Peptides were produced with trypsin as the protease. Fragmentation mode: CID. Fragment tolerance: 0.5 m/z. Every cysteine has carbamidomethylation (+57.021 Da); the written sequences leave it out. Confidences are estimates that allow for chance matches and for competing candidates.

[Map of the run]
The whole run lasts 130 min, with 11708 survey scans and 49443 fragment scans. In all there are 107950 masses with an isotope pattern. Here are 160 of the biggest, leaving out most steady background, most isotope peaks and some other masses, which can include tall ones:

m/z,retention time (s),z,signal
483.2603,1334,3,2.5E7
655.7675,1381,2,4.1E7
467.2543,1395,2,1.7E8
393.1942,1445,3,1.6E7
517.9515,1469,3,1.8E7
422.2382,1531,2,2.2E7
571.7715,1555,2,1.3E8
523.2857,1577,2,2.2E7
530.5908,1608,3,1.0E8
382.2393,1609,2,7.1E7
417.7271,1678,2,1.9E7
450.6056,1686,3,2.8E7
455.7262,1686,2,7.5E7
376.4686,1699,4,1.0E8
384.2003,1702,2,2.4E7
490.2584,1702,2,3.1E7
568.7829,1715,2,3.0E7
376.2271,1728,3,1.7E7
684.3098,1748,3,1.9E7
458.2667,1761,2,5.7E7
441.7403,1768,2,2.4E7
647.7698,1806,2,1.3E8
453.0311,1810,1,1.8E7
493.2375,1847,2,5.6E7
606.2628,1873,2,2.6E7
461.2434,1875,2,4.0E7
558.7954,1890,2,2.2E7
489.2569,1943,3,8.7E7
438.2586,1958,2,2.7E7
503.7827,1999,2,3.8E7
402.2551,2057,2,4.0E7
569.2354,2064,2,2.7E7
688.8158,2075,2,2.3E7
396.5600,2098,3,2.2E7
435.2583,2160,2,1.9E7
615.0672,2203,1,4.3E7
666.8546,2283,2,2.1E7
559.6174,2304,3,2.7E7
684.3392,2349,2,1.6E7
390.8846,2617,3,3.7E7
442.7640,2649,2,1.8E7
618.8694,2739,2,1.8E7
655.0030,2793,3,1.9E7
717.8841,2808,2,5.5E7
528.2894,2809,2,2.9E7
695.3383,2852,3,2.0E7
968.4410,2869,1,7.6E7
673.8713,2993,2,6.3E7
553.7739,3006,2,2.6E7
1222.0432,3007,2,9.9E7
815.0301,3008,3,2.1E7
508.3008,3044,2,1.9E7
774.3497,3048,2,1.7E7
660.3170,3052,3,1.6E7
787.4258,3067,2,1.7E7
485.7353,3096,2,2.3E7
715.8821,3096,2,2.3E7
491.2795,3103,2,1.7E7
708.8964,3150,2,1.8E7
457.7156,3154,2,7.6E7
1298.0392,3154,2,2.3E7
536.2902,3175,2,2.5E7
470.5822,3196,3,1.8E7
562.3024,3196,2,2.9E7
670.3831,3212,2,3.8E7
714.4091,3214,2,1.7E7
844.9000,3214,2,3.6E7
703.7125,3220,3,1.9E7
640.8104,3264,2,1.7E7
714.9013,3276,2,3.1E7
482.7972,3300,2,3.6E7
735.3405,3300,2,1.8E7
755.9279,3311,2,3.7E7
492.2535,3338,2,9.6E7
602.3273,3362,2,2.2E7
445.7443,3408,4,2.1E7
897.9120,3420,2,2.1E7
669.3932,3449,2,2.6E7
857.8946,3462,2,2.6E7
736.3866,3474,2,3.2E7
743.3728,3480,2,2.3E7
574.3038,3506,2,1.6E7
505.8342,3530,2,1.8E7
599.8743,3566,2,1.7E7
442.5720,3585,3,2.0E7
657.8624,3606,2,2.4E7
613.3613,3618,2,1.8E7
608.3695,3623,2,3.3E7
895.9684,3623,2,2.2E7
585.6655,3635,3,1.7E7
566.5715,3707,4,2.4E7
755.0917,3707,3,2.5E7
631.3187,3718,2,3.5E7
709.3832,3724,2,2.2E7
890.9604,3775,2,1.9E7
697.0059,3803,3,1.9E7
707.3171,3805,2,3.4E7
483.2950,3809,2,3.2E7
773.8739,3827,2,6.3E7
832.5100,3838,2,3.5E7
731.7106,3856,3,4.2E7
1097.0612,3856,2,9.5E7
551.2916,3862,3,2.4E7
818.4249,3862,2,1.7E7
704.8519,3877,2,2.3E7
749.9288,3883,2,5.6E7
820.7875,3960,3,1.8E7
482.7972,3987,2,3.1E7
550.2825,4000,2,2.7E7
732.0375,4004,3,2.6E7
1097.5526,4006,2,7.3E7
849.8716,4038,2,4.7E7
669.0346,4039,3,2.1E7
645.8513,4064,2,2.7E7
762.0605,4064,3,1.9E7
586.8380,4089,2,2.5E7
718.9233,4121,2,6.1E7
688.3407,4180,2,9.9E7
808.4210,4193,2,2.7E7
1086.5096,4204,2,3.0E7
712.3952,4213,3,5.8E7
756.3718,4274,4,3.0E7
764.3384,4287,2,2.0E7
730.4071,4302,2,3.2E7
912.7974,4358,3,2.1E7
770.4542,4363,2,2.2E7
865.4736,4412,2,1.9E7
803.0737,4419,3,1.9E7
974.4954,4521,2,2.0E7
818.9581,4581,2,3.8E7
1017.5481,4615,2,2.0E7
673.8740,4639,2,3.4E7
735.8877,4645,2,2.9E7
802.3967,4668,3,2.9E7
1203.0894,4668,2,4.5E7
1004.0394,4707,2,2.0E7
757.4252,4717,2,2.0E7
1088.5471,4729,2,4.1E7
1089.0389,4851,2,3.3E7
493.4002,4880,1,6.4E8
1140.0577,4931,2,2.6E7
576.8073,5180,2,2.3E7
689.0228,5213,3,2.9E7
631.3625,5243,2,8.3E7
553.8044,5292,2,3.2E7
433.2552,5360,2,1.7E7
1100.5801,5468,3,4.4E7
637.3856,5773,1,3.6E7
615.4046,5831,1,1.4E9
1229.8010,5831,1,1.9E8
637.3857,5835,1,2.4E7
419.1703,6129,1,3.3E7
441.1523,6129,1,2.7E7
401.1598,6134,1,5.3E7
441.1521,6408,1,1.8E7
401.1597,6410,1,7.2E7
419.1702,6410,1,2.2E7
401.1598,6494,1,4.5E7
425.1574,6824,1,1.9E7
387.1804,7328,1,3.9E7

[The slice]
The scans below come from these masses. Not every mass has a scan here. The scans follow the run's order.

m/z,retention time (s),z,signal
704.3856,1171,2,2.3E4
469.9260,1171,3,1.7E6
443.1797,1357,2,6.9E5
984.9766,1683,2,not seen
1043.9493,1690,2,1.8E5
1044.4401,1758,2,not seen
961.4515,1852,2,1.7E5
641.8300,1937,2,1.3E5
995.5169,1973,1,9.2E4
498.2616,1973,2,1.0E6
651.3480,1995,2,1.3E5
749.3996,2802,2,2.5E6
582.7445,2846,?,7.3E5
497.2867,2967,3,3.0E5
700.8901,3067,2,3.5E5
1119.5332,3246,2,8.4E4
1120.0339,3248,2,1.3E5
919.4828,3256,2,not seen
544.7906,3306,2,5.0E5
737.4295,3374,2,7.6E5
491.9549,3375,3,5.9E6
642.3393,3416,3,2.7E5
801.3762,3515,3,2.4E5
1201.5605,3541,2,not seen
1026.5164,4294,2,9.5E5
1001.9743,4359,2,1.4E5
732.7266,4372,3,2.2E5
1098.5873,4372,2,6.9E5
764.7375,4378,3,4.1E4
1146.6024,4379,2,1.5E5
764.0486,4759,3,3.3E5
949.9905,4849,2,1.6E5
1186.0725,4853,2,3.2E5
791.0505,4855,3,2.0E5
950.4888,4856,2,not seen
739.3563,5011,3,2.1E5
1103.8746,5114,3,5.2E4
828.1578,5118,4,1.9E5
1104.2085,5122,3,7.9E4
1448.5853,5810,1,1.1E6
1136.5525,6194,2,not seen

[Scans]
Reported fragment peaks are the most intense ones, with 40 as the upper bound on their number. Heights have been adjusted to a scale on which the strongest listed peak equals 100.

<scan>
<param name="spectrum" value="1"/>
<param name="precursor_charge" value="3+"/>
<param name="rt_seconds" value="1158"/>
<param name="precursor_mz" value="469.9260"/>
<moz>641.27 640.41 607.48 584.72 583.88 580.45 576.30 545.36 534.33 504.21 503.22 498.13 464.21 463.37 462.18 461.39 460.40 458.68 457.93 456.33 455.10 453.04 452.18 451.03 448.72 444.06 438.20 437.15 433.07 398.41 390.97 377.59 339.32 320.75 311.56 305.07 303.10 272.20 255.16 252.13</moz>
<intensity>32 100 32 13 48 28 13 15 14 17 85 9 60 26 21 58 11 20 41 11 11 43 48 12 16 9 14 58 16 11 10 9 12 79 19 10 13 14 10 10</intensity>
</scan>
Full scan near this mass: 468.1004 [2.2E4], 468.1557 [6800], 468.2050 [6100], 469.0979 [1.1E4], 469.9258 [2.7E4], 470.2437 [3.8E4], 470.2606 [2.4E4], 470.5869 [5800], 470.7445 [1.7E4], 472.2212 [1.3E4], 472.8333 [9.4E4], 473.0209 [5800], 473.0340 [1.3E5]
Peak assignments:
303.10: y2 +RK
576.30: y5 +SAD
339.32: y6²⁺ +T
534.33: y10²⁺
583.88: y11²⁺ +V
640.41: y12²⁺ +L
460.40: b9²⁺
464.21: prec-H2O³⁺
Putative IDs:
#1 KLVSMATTSADRK - 99%

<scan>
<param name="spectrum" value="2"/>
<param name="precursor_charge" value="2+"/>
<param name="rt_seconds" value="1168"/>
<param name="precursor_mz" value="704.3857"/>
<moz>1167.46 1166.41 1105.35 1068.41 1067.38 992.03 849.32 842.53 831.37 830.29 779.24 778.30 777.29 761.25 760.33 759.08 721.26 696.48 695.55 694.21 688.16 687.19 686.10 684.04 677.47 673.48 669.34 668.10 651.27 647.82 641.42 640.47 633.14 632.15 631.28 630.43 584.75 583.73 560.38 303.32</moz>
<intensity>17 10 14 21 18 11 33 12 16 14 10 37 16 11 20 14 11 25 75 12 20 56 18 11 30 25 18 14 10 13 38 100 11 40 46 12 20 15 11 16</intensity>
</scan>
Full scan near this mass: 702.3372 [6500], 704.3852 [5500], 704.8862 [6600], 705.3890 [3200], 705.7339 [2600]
Same neutral mass as scan 1, at another charge and at about the same time. Shared peaks include scan 1's y2, y11²⁺ and y12²⁺.
Peak assignments:
303.32: y2 +RK
677.47: y6
778.30: y7 +T
849.32: y8 +A
1067.38: y10 +SM
1166.41: y11 +V
583.73: y11²⁺
640.47: y12²⁺ +L
630.43: b6
1105.35: b11
760.33: y7-H2O
831.37: y8-H2O
631.28: b12²⁺ or y12-H2O²⁺
695.55: prec-H2O²⁺
761.25: y7-H2O iso1
779.24: y7 iso1
Putative IDs:
#1 KLVSMATTSADRK - 99%

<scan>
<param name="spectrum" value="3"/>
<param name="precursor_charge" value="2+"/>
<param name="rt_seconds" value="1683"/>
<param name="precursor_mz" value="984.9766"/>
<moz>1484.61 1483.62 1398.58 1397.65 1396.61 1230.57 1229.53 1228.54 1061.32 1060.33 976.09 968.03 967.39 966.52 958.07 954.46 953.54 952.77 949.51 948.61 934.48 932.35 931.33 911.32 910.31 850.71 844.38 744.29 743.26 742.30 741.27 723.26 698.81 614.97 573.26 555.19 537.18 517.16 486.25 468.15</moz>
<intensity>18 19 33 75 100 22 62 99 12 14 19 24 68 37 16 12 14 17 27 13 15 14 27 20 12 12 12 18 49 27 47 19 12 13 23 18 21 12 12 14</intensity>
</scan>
Peak assignments:
517.16: y5
743.26: y7 +PE
844.38: y8 +T
931.33: y9 +S
1060.33: y10 +E
1228.54: y12 +PA
614.97: y12²⁺
1396.61: y14 +PA
698.81: y14²⁺
1483.62: y15 +S
934.48: y19²⁺
486.25: b5
573.26: b6 +S
741.27: b8 +PA
468.15: b5-H2O
555.19: b6-H2O
723.26: b8-H2O
976.09: prec-H2O²⁺
744.29: y7 iso1
932.35: y9 iso1
1229.53: y12 iso1
1397.65: y14 iso1
1484.61: y15 iso1
Putative IDs:
#1 TPASESPAPAESTPETATPK - 99%

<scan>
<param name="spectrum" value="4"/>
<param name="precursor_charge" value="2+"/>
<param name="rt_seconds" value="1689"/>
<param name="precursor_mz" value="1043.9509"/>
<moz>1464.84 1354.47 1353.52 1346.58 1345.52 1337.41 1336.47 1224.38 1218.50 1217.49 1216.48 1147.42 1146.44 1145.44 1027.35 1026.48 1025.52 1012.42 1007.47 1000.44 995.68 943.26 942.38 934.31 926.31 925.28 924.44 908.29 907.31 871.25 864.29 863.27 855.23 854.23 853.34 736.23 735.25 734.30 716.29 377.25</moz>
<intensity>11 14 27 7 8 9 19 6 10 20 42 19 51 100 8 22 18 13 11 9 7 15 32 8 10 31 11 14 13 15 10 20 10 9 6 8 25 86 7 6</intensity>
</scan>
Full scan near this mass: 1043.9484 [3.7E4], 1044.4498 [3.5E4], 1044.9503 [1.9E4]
Peak assignments:
377.25: y3 +TEK
734.30: y6 +PME
863.27: y7 +E
934.31: y8 +A
1145.44: y10 +PN
1216.48: y11 +A
1345.52: y12 +E
1000.44: y18²⁺
871.25: b8
942.38: b9 +A
1224.38: b12 +PNA
1353.52: b13 +E
716.29: y6-H2O
907.31: y16-H2O²⁺
853.34: b8-H2O
854.23: b8-NH3
924.44: b9-H2O
925.28: b9-NH3
1336.47: b13-NH3
735.25: y6 iso1
864.29: y7 iso1
926.31: b9-NH3 iso1
943.26: b9 iso1
1146.44: y10 iso1
1217.49: y11 iso1
1337.41: b13-NH3 iso1
1346.58: y12 iso1
1354.47: b13 iso1
Putative IDs:
#1 SPAEENNEAPNAEPMETEK - 90%

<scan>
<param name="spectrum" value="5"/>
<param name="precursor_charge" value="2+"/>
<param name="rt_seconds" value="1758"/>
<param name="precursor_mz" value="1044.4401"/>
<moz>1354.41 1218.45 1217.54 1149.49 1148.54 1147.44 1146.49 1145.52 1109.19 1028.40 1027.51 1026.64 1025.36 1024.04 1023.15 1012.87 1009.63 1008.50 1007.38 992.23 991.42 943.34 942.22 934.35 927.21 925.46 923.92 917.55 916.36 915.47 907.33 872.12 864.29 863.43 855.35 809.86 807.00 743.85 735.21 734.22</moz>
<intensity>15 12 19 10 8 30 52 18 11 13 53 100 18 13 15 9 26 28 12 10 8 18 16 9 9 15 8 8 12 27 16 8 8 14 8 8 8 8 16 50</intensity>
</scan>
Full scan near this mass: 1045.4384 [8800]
Compared with scan 4, the neutral mass is about 0.98 Da heavier. The peaks in common include that scan's b9, y6, y7 and y8.
Peak assignments:
734.22: y6
863.43: y7 +E
934.35: y8 +A
1146.49: y10 +PN[+0.9840]
1217.54: y11 +A
942.22: b9
1354.41: b13
735.21: y6 iso1
864.29: y7 iso1
1147.44: y10 iso1
1218.45: y11 iso1
Putative IDs:
#1 SPAEENNEAPN[+0.9840]AEPMETEK - 70%
#2 SPAEEN[+0.9840]NEAPNAEPMETEK - 10%
#3 SPAEENN[+0.9840]EAPNAEPMETEK - 5%
Localization is not certain.

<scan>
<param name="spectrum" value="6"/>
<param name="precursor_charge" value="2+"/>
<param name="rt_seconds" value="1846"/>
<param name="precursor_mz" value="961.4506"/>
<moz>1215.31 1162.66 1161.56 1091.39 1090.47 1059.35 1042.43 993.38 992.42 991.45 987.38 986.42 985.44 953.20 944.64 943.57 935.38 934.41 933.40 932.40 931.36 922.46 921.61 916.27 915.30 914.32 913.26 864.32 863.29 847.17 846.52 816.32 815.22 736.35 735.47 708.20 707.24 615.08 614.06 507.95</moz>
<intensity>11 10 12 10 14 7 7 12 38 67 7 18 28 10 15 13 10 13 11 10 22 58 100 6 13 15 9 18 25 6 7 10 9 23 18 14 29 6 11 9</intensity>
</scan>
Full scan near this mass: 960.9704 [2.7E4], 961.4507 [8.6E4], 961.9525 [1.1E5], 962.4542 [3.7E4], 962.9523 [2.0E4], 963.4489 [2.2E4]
Peak assignments:
707.24: y8
863.29: y10 +GV
934.41: y11 +A
991.45: y12 +G
1090.47: y13 +V
1161.56: y14 +A
846.52: y19²⁺
931.36: b9
1059.35: b11 +GA
815.22: b8-NH3
913.26: b9-H2O
914.32: b9-NH3
1042.43: b11-NH3
708.20: y8 iso1
864.32: y10 iso1
932.40: b9 iso1
992.42: y12 iso1
1091.39: y13 iso1
1162.66: y14 iso1
Putative IDs:
#1 MVGENTEAVGAGVGGGTSSNK - 90%

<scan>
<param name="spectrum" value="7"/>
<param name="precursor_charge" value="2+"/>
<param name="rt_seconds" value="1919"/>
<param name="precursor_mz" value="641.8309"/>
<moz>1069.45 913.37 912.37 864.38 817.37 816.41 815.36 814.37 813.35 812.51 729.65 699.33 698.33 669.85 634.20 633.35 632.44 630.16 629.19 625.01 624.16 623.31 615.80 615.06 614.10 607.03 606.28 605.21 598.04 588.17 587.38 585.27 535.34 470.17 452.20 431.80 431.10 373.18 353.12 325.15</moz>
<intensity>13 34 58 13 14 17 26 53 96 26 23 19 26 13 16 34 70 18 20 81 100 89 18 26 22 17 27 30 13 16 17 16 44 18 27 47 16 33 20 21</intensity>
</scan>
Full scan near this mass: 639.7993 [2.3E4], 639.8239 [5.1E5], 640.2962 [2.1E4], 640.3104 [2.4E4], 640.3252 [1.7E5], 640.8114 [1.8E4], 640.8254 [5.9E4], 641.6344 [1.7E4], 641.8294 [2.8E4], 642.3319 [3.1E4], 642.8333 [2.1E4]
Peak assignments:
373.18: y3 +PEK
698.33: y6 +PVE
813.35: y7 +D
912.37: y8 +V
470.17: b5
585.27: b6 +D
353.12: b4-H2O
452.20: b5-H2O
632.44: prec-H2O²⁺
814.37: y7 iso1
913.37: y8 iso1
Putative IDs:
#1 EAAVVDPVEPEK - 90%

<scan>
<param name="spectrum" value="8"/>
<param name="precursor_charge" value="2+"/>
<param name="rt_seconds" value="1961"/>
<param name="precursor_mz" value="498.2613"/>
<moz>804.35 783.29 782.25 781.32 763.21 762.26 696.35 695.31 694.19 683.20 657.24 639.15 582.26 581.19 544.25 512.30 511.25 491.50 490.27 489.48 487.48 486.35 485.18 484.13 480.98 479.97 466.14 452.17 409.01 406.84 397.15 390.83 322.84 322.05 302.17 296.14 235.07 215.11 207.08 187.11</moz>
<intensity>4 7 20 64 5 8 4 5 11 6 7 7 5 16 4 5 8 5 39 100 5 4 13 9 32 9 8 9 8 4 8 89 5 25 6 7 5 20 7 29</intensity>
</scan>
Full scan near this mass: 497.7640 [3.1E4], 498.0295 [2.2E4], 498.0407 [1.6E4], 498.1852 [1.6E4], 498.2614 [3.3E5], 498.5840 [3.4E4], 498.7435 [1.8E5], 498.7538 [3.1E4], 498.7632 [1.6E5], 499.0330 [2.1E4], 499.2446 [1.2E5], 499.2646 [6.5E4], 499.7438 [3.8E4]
Peak assignments:
452.17: y3 +YNR
581.19: y4 +E
694.19: y5 +I
781.32: y6 +S
215.11: b2 +TL
302.17: b3 +S
544.25: b5 +IE
397.15: b4-H2O
804.35: b7-NH3
187.11: a2
489.48: prec-H2O²⁺
582.26: y4 iso1
695.31: y5 iso1
782.25: y6 iso1
Putative IDs:
#1 TLSIEYNR - 98%

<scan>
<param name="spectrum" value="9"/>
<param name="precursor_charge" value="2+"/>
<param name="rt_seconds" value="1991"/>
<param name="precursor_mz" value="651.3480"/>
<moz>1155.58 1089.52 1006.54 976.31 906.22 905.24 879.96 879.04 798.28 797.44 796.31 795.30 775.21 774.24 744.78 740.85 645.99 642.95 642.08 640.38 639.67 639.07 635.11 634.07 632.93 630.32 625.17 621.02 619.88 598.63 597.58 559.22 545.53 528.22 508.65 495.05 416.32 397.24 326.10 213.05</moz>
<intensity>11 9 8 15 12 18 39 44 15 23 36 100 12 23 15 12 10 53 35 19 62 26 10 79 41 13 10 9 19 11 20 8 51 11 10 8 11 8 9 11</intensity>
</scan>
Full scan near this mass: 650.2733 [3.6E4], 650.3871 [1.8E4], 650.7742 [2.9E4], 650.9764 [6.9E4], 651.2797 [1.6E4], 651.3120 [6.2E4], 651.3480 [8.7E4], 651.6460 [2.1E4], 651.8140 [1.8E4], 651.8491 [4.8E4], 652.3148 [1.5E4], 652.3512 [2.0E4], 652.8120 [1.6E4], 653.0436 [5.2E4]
Peak assignments:
645.99: y5
774.24: y6 +Q
905.24: y7 +M
976.31: y8 +A
1089.52: y9 +L
545.53: y9²⁺
213.05: b2 +VL
326.10: b3 +L
397.24: b4 +A
528.22: b5 +M
1155.58: b10
642.08: prec-H2O²⁺
775.21: y6 iso1
906.22: y7 iso1
Putative IDs:
#1 VLLAMQDQQQK - 99%

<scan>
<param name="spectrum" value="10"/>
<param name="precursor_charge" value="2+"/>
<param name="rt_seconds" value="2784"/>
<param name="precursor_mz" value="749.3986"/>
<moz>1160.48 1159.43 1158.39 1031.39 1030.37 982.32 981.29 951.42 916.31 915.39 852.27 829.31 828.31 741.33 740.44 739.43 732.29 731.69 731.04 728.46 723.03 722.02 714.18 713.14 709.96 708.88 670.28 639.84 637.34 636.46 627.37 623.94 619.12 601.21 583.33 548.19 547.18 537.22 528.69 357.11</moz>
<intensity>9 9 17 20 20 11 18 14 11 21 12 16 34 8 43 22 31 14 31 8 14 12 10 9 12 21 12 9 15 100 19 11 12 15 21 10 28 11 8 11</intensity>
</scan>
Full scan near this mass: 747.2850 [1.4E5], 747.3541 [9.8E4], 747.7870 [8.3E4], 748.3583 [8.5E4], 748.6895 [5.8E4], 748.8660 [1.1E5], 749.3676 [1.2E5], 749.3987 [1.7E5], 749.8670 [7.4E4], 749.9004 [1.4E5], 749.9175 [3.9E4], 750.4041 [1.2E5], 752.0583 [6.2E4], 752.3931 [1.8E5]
Peak assignments:
547.18: y4
828.31: y7 +PAI
915.39: y8 +S
1030.37: y9 +D
1158.39: y11 +GA
636.46: y12²⁺ +L
583.33: b6
670.28: b7 +S
951.42: b10 +PAI
740.44: prec-H2O²⁺
548.19: y4 iso1
829.31: y7 iso1
916.31: y8 iso1
1159.43: y11 iso1
Putative IDs:
#1 LILGADSPAIQEDR - 99%

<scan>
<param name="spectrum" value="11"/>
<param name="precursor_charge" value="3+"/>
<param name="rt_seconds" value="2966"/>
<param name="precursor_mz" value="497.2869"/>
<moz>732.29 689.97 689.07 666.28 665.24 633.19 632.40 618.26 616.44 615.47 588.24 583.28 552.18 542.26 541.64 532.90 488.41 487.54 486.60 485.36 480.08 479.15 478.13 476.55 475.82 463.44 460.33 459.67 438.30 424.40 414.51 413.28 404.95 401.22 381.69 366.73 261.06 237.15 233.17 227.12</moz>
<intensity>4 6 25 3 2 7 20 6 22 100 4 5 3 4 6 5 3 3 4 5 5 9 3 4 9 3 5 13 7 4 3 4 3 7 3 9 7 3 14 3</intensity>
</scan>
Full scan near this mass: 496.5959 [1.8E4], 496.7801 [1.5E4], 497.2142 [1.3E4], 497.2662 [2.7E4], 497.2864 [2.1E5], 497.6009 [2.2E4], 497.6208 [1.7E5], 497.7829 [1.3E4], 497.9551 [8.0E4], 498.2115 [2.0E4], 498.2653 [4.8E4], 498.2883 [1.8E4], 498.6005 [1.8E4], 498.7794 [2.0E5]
Peak assignments:
401.22: y3 +LLR
413.28: y7²⁺
615.47: y10²⁺ +M[+15.9949]EK
689.07: y11²⁺ +F
459.67: y11³⁺
261.06: b2 +LF
665.24: b5 +M[+15.9949]EK
381.69: b6²⁺ +P
233.17: a2
Putative IDs:
#1 LFM[+15.9949]EKPEVVLLR - 99%

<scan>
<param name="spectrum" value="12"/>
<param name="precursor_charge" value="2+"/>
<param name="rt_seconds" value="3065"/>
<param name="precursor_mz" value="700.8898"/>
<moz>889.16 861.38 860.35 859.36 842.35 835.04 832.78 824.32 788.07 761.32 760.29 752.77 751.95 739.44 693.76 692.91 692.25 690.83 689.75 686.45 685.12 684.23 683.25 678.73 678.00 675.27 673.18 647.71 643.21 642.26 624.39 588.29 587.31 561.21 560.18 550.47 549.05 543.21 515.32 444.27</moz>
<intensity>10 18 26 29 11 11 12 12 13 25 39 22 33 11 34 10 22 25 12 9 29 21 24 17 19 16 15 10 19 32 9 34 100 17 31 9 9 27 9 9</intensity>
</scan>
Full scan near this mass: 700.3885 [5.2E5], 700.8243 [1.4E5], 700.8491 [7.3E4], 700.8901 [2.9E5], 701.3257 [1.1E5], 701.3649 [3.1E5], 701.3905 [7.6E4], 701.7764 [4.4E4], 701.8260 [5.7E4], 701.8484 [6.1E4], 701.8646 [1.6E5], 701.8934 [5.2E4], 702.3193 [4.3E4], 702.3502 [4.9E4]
Peak assignments: no assignments
Putative IDs: no confident match

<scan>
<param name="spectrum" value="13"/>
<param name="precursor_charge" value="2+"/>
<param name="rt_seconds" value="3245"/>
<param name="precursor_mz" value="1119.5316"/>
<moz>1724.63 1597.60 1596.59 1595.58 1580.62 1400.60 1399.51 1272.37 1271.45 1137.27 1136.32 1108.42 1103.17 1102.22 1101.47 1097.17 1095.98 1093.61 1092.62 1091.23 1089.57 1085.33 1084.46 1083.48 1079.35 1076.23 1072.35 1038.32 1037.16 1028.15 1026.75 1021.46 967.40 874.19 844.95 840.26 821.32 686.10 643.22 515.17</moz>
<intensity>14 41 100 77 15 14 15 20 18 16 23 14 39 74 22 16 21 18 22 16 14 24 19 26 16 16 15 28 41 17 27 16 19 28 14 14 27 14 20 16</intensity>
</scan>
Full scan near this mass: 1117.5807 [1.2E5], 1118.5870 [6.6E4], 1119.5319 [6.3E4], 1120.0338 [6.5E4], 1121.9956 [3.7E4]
Peak assignments:
1021.46: y8
1108.42: y9 +S
1271.45: y10 +Y
1399.51: y11 +Q
1595.58: y13 +PV
1026.75: y17²⁺
1076.23: y18²⁺ +V
515.17: b5
643.22: b6 +Q
967.40: b9 +PVQ
821.32: y6 or b8-H2O
Putative IDs:
#1 SVQEAQPVQYSSLTEEEWK - 99%

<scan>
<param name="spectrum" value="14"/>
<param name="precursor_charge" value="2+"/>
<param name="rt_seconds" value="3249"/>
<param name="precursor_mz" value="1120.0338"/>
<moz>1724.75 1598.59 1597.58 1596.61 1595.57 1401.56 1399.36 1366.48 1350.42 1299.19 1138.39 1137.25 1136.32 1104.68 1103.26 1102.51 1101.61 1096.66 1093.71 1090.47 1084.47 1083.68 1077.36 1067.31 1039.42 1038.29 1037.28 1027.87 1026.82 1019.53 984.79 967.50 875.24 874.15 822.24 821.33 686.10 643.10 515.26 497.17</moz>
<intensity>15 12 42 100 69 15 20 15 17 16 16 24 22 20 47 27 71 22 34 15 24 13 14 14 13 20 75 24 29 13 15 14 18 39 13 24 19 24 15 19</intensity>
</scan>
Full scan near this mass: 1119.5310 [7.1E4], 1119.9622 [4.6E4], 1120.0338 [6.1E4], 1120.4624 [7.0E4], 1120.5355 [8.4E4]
Peak assignments:
1399.36: y11
1595.57: y13 +PV
1026.82: y17²⁺
515.26: b5
643.10: b6 +Q
967.50: b9 +PVQ
497.17: b5-H2O
821.33: y6 or b8-H2O
Putative IDs:
#1 SVQEAQPVQYSSLTEEEWK selected as M+1 - 80%

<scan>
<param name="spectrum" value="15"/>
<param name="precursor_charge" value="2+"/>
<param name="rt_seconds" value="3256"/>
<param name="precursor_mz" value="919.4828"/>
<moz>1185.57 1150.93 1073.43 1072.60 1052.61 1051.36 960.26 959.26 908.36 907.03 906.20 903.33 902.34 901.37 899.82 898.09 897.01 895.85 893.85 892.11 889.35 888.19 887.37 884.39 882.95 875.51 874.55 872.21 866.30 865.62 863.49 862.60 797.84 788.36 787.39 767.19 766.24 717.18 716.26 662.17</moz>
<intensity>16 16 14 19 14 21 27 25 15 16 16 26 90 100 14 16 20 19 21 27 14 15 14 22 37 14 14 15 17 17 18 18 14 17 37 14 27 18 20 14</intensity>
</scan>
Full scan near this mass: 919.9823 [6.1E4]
Peak assignments:
716.26: y6
787.39: y7 +A
902.34: y8 +D
959.26: y9 +G
1072.60: y10 +L
1185.57: y11 +L
766.24: b7
1051.36: b10 +LGD
767.19: b7 iso1
788.36: y7 iso1
903.33: y8 iso1
1073.43: y10 iso1
Putative IDs:
#1 LPQGEQLLGDAPETIEK - 90%

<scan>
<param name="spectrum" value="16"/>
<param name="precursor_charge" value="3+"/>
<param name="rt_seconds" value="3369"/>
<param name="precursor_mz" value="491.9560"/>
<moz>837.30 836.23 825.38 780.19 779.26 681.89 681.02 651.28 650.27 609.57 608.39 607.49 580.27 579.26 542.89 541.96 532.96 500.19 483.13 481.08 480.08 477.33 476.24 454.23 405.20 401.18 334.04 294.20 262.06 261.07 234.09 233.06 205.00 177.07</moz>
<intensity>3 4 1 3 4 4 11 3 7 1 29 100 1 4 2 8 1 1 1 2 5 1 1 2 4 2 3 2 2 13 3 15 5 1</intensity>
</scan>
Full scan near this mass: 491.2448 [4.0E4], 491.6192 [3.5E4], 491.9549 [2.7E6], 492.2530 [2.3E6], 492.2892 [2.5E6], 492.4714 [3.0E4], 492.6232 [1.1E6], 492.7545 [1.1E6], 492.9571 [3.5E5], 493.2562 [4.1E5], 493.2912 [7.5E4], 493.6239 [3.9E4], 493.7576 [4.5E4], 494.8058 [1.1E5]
Against scan 11, the neutral mass is about 15.99 Da lighter. Recurring here: that scan's b2. Moved by the same mass, divided by the ion's charge: scan 11's y10²⁺ to 607.49, y11²⁺ to 681.02.
Peak assignments:
541.96: y9²⁺
607.49: y10²⁺ +M
681.02: y11²⁺ +F
261.07: b2 +LF
650.27: b11²⁺
233.06: a2
Putative IDs:
#1 LFMEKPEVVLLR - 99%

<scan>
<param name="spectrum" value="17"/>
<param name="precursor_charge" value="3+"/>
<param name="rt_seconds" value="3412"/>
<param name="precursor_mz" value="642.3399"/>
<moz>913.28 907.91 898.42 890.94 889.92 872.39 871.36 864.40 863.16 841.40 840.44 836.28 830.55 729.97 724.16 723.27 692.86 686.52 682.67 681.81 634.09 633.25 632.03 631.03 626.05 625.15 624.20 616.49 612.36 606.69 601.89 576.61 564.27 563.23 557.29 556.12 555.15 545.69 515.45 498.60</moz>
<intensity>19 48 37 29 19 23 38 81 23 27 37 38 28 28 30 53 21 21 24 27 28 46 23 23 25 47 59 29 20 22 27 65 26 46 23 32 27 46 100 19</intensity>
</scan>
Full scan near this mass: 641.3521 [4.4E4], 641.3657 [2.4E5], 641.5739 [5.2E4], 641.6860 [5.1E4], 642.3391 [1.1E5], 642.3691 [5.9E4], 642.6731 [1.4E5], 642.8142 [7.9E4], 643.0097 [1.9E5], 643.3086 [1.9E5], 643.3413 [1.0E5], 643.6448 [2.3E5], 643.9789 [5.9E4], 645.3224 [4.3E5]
Peak assignments:
563.23: y5
723.27: y6 +C
836.28: y7 +L
498.60: y8²⁺ +C
556.12: y9²⁺ +N
612.36: y10²⁺ +I
545.69: b9²⁺
601.89: b10²⁺ +L
681.81: b11²⁺ +C
840.44: b14²⁺ +PGY
889.92: b15²⁺ or y15-H2O²⁺
724.16: y6 iso1
Putative IDs:
#1 KYPSIIINCLCPGYVK - 99%

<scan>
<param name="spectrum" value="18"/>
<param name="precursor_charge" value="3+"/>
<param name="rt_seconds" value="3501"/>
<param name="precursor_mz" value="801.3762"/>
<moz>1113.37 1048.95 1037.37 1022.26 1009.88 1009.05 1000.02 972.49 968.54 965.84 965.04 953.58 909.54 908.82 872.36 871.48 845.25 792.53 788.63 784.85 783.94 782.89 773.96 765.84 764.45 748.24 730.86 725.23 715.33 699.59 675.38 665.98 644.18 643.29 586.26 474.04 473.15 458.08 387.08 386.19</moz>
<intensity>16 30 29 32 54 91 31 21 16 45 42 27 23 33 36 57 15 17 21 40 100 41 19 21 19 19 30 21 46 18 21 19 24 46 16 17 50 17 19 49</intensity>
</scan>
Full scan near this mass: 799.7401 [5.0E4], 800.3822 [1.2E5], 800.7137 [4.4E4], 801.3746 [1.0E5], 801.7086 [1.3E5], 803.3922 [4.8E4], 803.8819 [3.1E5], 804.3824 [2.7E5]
Peak assignments:
386.19: y4
473.15: y5 +S
586.26: y6 +L
643.29: y7 +G
458.08: b4
845.25: b16²⁺
908.82: b18²⁺ +AG
965.84: b19²⁺ +L
1009.05: b20²⁺ +S
748.24: b7-NH3
1113.37: b10-NH3
871.48: b17-H2O²⁺
1000.02: b20-H2O²⁺
474.04: y5 iso1
644.18: y7 iso1
Putative IDs:
#1 TENIGYSSDYGSLEATAGLSPGGR - 90%

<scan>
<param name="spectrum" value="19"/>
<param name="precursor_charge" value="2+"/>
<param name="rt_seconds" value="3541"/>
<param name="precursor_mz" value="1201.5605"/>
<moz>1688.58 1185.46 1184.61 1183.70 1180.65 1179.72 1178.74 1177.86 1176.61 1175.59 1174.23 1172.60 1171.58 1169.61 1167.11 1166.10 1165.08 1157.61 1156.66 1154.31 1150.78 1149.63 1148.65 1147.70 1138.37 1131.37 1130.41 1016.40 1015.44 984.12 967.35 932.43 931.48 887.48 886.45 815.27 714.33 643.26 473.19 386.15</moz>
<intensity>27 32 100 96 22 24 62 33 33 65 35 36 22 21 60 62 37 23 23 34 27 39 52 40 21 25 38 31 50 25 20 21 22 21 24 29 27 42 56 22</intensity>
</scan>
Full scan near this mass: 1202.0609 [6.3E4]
Same neutral mass as scan 18, in a different charge state. Shared peaks include scan 18's y4, y5 and y7.
Peak assignments:
386.15: y4
473.19: y5 +S
643.26: y7 +GL
714.33: y8 +A
815.27: y9 +T
886.45: y10 +A
1015.44: y11 +E
967.35: b9
1130.41: b10 +Y
1688.58: b16
1016.40: y11 iso1
1131.37: b10 iso1
Putative IDs:
#1 TENIGYSSDYGSLEATAGLSPGGR - 90%

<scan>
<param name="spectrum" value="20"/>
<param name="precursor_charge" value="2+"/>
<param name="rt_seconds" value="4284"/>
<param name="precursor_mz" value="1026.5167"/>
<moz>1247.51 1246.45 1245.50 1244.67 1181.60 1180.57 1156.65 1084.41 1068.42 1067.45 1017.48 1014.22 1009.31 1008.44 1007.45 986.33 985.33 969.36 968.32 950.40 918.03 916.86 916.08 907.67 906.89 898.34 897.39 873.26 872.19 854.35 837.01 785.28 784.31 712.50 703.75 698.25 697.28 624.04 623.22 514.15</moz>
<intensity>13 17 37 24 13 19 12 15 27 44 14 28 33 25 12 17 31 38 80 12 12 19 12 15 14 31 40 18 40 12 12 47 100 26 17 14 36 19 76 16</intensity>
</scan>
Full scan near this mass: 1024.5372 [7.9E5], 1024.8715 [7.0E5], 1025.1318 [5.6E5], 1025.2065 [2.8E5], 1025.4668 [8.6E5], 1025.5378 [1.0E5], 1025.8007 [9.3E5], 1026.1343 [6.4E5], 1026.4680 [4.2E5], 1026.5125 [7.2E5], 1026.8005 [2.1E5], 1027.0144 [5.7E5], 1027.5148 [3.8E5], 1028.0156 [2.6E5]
Peak assignments:
697.28: y7
784.31: y8 +S
897.39: y9 +L
1067.45: y11 +VA
1180.57: y12 +I
712.50: y14²⁺ +QD
514.15: b5
872.19: b8 +DQD
985.33: b9 +I
1084.41: b10 +V
623.22: y6-NH3
950.40: y10-H2O
854.35: b17²⁺ or b8-H2O
968.32: y10 or b9-NH3
1017.48: prec-H2O²⁺
624.04: y6-NH3 iso1
698.25: y7 iso1
785.28: y8 iso1
873.26: b8 iso1
986.33: b9 iso1
1068.42: y11 iso1
1181.60: y12 iso1
Putative IDs:
#1 [-17.0265]-QMGLTDQDIVALSGGHTLGR - 90%

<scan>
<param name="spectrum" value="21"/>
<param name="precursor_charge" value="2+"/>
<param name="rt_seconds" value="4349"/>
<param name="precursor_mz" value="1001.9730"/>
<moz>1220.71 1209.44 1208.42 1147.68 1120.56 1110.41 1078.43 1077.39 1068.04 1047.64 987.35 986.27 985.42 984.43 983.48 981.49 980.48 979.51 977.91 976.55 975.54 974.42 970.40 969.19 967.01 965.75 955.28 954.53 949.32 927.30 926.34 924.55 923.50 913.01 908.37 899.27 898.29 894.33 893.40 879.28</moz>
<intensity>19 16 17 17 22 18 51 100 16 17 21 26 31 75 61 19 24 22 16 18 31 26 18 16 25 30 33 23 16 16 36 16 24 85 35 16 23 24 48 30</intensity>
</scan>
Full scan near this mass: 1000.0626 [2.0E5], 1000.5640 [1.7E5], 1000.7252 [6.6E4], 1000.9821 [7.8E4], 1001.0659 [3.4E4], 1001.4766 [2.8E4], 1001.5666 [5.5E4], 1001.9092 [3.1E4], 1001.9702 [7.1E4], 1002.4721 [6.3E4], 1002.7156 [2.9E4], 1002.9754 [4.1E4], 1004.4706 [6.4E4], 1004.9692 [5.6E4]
Peak assignments:
893.40: y7
980.48: y8 +S
1077.39: y9 +P
1208.42: y10 +M
926.34: b9
1110.41: b11 +PS
908.37: b9-H2O
894.33: y7 iso1
927.30: b9 iso1
981.49: y8 iso1
1078.43: y9 iso1
1209.44: y10 iso1
Putative IDs:
#1 SGLGGFEFMPSPPPTYYR - 60%

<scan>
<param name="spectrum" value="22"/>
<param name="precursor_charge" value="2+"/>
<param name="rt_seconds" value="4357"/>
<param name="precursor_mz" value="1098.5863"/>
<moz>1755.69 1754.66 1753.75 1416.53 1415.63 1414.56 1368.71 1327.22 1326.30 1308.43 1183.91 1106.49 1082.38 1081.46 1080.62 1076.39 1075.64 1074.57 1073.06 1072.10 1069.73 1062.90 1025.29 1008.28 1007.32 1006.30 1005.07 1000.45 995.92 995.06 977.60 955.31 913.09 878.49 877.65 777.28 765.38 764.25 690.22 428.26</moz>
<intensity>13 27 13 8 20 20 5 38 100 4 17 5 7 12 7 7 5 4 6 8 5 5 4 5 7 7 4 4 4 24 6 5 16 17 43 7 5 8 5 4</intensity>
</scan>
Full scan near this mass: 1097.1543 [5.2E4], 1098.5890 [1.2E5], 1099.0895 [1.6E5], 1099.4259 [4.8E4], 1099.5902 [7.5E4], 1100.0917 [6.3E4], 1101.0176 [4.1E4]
Peak assignments:
690.22: y6
1006.30: y9 +SDN
1414.56: y13
1753.75: y16 +PEL
877.65: y16²⁺
977.60: y18²⁺ +TV
1074.57: b10-NH3
764.25: b7-H2O or y14²⁺
1415.63: y13 iso1
Putative IDs:
#1 IETVPELPLVVSDNVESVEK - 90%

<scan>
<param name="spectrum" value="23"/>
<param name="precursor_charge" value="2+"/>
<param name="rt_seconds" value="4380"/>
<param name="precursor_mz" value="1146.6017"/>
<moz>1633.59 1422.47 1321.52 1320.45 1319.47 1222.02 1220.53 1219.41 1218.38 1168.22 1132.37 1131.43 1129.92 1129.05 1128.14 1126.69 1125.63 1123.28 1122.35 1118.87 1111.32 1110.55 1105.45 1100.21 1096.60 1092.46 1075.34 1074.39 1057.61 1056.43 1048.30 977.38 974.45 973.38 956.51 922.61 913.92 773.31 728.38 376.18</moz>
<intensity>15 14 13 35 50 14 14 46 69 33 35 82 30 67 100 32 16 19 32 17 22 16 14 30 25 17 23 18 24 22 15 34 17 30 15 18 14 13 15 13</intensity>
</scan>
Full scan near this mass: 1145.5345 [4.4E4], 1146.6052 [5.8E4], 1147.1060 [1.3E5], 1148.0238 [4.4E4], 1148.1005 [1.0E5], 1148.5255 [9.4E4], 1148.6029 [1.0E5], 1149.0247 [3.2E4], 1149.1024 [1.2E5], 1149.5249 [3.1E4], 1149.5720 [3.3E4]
Peak assignments:
376.18: y4
1131.43: y11
1218.38: y12 +S
1319.47: y13 +T
1633.59: y16 +NSL
773.31: b7
973.38: b9 +SL
1074.39: b10 +T
956.51: b9-NH3
1056.43: b10-H2O
974.45: b9 iso1
1132.37: y11 iso1
1219.41: y12 iso1
1320.45: y13 iso1
Putative IDs:
#1 VVLAYLNSLTSPESEELAAASK - 90%

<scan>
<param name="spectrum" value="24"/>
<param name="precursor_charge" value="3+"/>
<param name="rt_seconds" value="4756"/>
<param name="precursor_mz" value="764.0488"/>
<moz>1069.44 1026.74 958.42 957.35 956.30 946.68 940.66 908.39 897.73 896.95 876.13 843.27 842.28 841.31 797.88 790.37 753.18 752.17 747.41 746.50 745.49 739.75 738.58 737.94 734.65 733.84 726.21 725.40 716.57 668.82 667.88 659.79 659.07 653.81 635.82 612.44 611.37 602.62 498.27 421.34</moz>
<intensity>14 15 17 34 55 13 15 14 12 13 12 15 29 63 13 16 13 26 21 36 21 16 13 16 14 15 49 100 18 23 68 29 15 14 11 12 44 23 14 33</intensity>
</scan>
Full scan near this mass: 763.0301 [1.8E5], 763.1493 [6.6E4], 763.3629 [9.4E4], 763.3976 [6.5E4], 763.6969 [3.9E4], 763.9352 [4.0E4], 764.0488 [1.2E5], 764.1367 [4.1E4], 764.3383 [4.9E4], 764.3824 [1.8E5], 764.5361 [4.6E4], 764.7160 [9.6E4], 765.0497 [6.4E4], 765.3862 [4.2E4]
Peak assignments:
498.27: y4
841.31: y7 +PMD
421.34: y7²⁺
1069.44: y9 +LD
611.37: b11²⁺
667.88: b12²⁺ +L
725.40: b13²⁺ +D
896.95: b16²⁺ +PMD
659.07: b12-H2O²⁺
716.57: b13-H2O²⁺
956.30: y8 or y17²⁺
842.28: y7 iso1
Putative IDs:
#1 EIHGENNWAGLLDPMDPLLR - 60%

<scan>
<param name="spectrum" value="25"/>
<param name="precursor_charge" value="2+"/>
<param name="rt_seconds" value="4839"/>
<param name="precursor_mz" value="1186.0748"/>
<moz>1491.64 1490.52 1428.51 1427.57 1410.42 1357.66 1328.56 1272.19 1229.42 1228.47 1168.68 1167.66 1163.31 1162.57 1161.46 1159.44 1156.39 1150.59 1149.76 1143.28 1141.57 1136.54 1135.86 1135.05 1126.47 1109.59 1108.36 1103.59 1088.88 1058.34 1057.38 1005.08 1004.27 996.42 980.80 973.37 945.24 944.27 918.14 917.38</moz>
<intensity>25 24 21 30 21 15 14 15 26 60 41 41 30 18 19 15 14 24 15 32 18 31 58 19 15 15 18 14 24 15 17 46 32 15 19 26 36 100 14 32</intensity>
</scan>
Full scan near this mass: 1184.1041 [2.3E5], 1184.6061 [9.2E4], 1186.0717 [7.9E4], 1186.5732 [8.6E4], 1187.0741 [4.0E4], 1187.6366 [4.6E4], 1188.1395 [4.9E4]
Peak assignments:
944.27: y8
1057.38: y9 +L
1228.47: y11 +GN
1490.52: y13 +YV
1004.27: y18²⁺
1143.28: b10
1427.57: b13 +GNL
1410.42: b13-NH3
945.24: y8 iso1
1229.42: y11 iso1
1428.51: b13 iso1
1491.64: y13 iso1
Putative IDs:
#1 EYAPSFSVYVGNLPWNVDSAR - 90%

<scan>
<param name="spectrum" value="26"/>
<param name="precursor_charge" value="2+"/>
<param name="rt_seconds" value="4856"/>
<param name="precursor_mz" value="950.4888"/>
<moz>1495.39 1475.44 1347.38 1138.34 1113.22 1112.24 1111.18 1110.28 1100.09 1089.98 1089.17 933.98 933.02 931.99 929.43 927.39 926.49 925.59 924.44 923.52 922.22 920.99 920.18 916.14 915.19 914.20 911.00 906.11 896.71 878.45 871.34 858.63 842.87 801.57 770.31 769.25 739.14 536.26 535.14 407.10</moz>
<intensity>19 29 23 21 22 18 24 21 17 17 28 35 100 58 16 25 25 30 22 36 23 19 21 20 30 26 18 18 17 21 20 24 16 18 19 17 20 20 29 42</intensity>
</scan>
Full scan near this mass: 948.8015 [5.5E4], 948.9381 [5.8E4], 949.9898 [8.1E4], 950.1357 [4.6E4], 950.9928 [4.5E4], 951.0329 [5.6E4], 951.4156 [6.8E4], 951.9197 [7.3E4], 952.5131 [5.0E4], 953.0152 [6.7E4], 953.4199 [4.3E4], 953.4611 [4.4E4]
Peak assignments:
770.31: b7
871.34: b8 +T
Putative IDs:
#1 AHSNVFNTLLQVLDDGR selected as M+1 - 35%

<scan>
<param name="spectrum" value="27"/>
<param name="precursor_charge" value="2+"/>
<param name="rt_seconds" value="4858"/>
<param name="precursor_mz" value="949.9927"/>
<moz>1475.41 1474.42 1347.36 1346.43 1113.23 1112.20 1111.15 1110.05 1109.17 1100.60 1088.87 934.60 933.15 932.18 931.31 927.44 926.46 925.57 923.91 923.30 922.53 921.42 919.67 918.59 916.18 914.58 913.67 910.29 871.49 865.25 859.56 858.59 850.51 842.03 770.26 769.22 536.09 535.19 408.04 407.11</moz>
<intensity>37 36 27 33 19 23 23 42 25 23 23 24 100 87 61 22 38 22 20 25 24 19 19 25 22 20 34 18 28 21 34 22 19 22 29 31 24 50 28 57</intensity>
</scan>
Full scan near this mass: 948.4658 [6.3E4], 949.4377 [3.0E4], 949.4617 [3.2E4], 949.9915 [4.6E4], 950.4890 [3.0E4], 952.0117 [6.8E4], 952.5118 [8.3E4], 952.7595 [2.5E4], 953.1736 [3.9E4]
Peak assignments:
871.49: b8
Putative IDs:
#1 AHSNVFNTLLQVLDDGR - 60%

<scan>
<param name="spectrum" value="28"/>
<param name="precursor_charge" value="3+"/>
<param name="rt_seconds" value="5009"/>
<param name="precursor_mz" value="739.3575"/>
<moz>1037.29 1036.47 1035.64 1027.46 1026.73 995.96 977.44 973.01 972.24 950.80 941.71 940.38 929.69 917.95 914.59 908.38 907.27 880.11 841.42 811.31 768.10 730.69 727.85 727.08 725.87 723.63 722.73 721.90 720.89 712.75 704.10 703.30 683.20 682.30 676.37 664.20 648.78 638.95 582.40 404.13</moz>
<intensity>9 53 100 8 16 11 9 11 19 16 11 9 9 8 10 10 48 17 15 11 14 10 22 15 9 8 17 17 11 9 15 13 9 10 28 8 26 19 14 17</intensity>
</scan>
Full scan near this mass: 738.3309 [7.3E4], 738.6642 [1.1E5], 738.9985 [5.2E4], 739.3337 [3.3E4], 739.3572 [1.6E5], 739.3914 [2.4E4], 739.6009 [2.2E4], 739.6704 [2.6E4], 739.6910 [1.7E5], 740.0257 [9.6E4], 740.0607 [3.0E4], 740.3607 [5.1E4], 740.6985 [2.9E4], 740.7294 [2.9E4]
Peak assignments:
404.13: y4
682.30: y6 +FM
811.31: y7 +E
940.38: y8 +E
648.78: y11²⁺ +ELL
582.40: b10²⁺
638.95: b11²⁺ +L
703.30: b12²⁺ +E
768.10: b13²⁺ +E
841.42: b14²⁺ +F
907.27: b15²⁺ +M
950.80: b16²⁺ +S
1035.64: b18²⁺ +AV
1027.46: b18-NH3²⁺
Putative IDs:
#1 RATGQEYDELLEEFMSAVK - 99%

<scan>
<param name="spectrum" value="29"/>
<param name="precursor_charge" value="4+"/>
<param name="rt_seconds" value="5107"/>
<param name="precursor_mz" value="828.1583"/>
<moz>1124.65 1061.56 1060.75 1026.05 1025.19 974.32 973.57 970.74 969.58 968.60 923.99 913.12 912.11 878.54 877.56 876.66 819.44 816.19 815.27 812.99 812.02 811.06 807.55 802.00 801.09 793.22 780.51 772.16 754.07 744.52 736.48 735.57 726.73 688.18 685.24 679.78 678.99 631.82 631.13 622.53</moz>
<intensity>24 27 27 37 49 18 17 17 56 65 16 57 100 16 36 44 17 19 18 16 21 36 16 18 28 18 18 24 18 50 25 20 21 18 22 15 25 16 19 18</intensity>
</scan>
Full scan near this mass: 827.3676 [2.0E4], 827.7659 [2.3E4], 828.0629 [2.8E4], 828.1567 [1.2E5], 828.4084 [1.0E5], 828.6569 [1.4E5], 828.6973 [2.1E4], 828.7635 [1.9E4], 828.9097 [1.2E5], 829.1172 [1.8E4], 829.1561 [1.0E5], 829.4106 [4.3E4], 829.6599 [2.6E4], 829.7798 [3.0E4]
Peak assignments:
754.07: y14²⁺
819.44: y15²⁺ +M
876.66: y16²⁺ +N
912.11: y17²⁺ +A
968.60: y18²⁺ +L
1025.19: y19²⁺ +L
1060.75: y20²⁺ +A
1124.65: y21²⁺ +Q
744.52: b14²⁺
973.57: b19²⁺ or b9-H2O
Putative IDs:
#1 DKATSNICTAQALLANMAAMYAVYHGPEGLK - 90%

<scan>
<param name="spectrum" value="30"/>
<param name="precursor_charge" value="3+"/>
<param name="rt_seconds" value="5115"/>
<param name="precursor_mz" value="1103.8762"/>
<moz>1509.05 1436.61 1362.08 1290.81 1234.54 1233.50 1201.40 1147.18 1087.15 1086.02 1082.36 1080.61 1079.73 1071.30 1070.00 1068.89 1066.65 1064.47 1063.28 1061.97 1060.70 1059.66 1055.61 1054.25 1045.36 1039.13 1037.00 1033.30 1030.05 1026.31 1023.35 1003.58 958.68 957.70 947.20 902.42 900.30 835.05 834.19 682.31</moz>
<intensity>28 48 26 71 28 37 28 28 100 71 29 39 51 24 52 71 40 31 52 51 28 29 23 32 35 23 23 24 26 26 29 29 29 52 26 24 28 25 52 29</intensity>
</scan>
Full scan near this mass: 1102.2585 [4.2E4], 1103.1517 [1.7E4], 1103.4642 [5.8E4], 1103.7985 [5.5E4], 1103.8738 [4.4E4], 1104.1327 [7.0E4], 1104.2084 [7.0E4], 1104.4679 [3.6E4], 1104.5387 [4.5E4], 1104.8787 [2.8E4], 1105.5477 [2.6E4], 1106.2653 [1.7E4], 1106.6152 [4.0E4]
Peak assignments:
900.30: y8
1233.50: y11 +YAV
1290.81: y24²⁺
902.42: b17²⁺
1039.13: b20²⁺ +AAM
1030.05: b20-H2O²⁺
1147.18: b22-H2O²⁺
1234.54: y11 iso1
Putative IDs:
#1 DKATSNICTAQALLANMAAMYAVYHGPEGLK - 60%

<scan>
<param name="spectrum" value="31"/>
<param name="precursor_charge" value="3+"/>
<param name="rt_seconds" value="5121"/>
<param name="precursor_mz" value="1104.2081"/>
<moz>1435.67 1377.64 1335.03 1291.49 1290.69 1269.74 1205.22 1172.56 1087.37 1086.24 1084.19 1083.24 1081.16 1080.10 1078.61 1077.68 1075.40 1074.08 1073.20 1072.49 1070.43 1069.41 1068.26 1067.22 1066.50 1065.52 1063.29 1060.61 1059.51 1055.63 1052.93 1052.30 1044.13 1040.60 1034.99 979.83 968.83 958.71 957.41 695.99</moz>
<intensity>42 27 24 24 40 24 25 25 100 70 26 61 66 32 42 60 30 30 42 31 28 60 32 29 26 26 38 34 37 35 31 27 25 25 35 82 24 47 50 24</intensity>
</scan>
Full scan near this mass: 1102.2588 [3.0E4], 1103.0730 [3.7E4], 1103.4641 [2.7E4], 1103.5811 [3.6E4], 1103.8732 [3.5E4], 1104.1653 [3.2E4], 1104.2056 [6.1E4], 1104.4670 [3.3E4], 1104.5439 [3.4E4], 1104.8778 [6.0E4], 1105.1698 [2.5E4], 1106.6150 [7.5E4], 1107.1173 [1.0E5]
Peak assignments:
1435.67: y13
968.83: y18²⁺
1290.69: y24²⁺
1065.52: y30³⁺
1172.56: b11-H2O
Putative IDs:
#1 DKATSNICTAQALLANMAAMYAVYHGPEGLK selected as M+1 - 60%

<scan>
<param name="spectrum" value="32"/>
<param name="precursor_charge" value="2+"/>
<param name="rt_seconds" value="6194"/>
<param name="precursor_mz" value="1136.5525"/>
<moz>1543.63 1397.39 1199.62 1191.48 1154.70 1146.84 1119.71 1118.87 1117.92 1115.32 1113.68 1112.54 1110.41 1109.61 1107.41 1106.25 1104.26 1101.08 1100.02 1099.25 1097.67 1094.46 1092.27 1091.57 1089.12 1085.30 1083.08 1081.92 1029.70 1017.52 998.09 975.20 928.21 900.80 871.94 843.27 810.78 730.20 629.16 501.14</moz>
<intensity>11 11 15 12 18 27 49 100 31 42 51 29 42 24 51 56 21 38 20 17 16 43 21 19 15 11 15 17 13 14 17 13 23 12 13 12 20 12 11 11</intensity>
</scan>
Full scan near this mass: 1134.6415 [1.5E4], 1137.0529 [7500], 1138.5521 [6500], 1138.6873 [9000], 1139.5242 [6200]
Peak assignments: no assignments
Putative IDs: no reliable match

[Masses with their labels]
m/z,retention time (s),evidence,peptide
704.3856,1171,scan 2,KLVSMATTSADRK
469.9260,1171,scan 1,KLVSMATTSADRK
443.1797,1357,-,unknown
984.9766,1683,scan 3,TPASESPAPAESTPETATPK
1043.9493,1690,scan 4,SPAEENNEAPNAEPMETEK
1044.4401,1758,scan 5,SPAEENNEAPN[+0.9840]AEPMETEK (site uncertain)
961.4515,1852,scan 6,MVGENTEAVGAGVGGGTSSNK
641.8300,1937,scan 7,EAAVVDPVEPEK
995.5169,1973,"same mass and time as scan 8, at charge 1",TLSIEYNR
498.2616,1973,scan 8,TLSIEYNR
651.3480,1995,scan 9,VLLAMQDQQQK
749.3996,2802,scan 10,LILGADSPAIQEDR
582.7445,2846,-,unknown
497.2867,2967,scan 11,LFM[+15.9949]EKPEVVLLR
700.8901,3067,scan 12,unknown
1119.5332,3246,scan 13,SVQEAQPVQYSSLTEEEWK
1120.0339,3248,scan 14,SVQEAQPVQYSSLTEEEWK selected as M+1 (uncertain)
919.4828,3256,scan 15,LPQGEQLLGDAPETIEK
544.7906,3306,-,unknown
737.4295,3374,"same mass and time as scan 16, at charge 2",LFMEKPEVVLLR
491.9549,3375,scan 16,LFMEKPEVVLLR
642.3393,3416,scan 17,KYPSIIINCLCPGYVK
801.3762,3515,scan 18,TENIGYSSDYGSLEATAGLSPGGR
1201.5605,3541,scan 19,TENIGYSSDYGSLEATAGLSPGGR
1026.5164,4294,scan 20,[-17.0265]-QMGLTDQDIVALSGGHTLGR
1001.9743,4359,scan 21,SGLGGFEFMPSPPPTYYR (uncertain)
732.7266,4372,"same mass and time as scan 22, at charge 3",IETVPELPLVVSDNVESVEK
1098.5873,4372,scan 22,IETVPELPLVVSDNVESVEK
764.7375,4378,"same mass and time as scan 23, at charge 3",VVLAYLNSLTSPESEELAAASK
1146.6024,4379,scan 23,VVLAYLNSLTSPESEELAAASK
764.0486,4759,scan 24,EIHGENNWAGLLDPMDPLLR (uncertain)
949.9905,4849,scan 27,AHSNVFNTLLQVLDDGR (uncertain)
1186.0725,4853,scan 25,EYAPSFSVYVGNLPWNVDSAR
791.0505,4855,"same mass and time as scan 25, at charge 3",EYAPSFSVYVGNLPWNVDSAR
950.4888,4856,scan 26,AHSNVFNTLLQVLDDGR selected as M+1 (only a guess)
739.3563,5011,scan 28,RATGQEYDELLEEFMSAVK
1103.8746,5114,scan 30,DKATSNICTAQALLANMAAMYAVYHGPEGLK (uncertain)
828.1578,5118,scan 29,DKATSNICTAQALLANMAAMYAVYHGPEGLK
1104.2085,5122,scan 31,DKATSNICTAQALLANMAAMYAVYHGPEGLK selected as M+1 (uncertain)
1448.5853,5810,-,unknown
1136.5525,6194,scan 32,unknown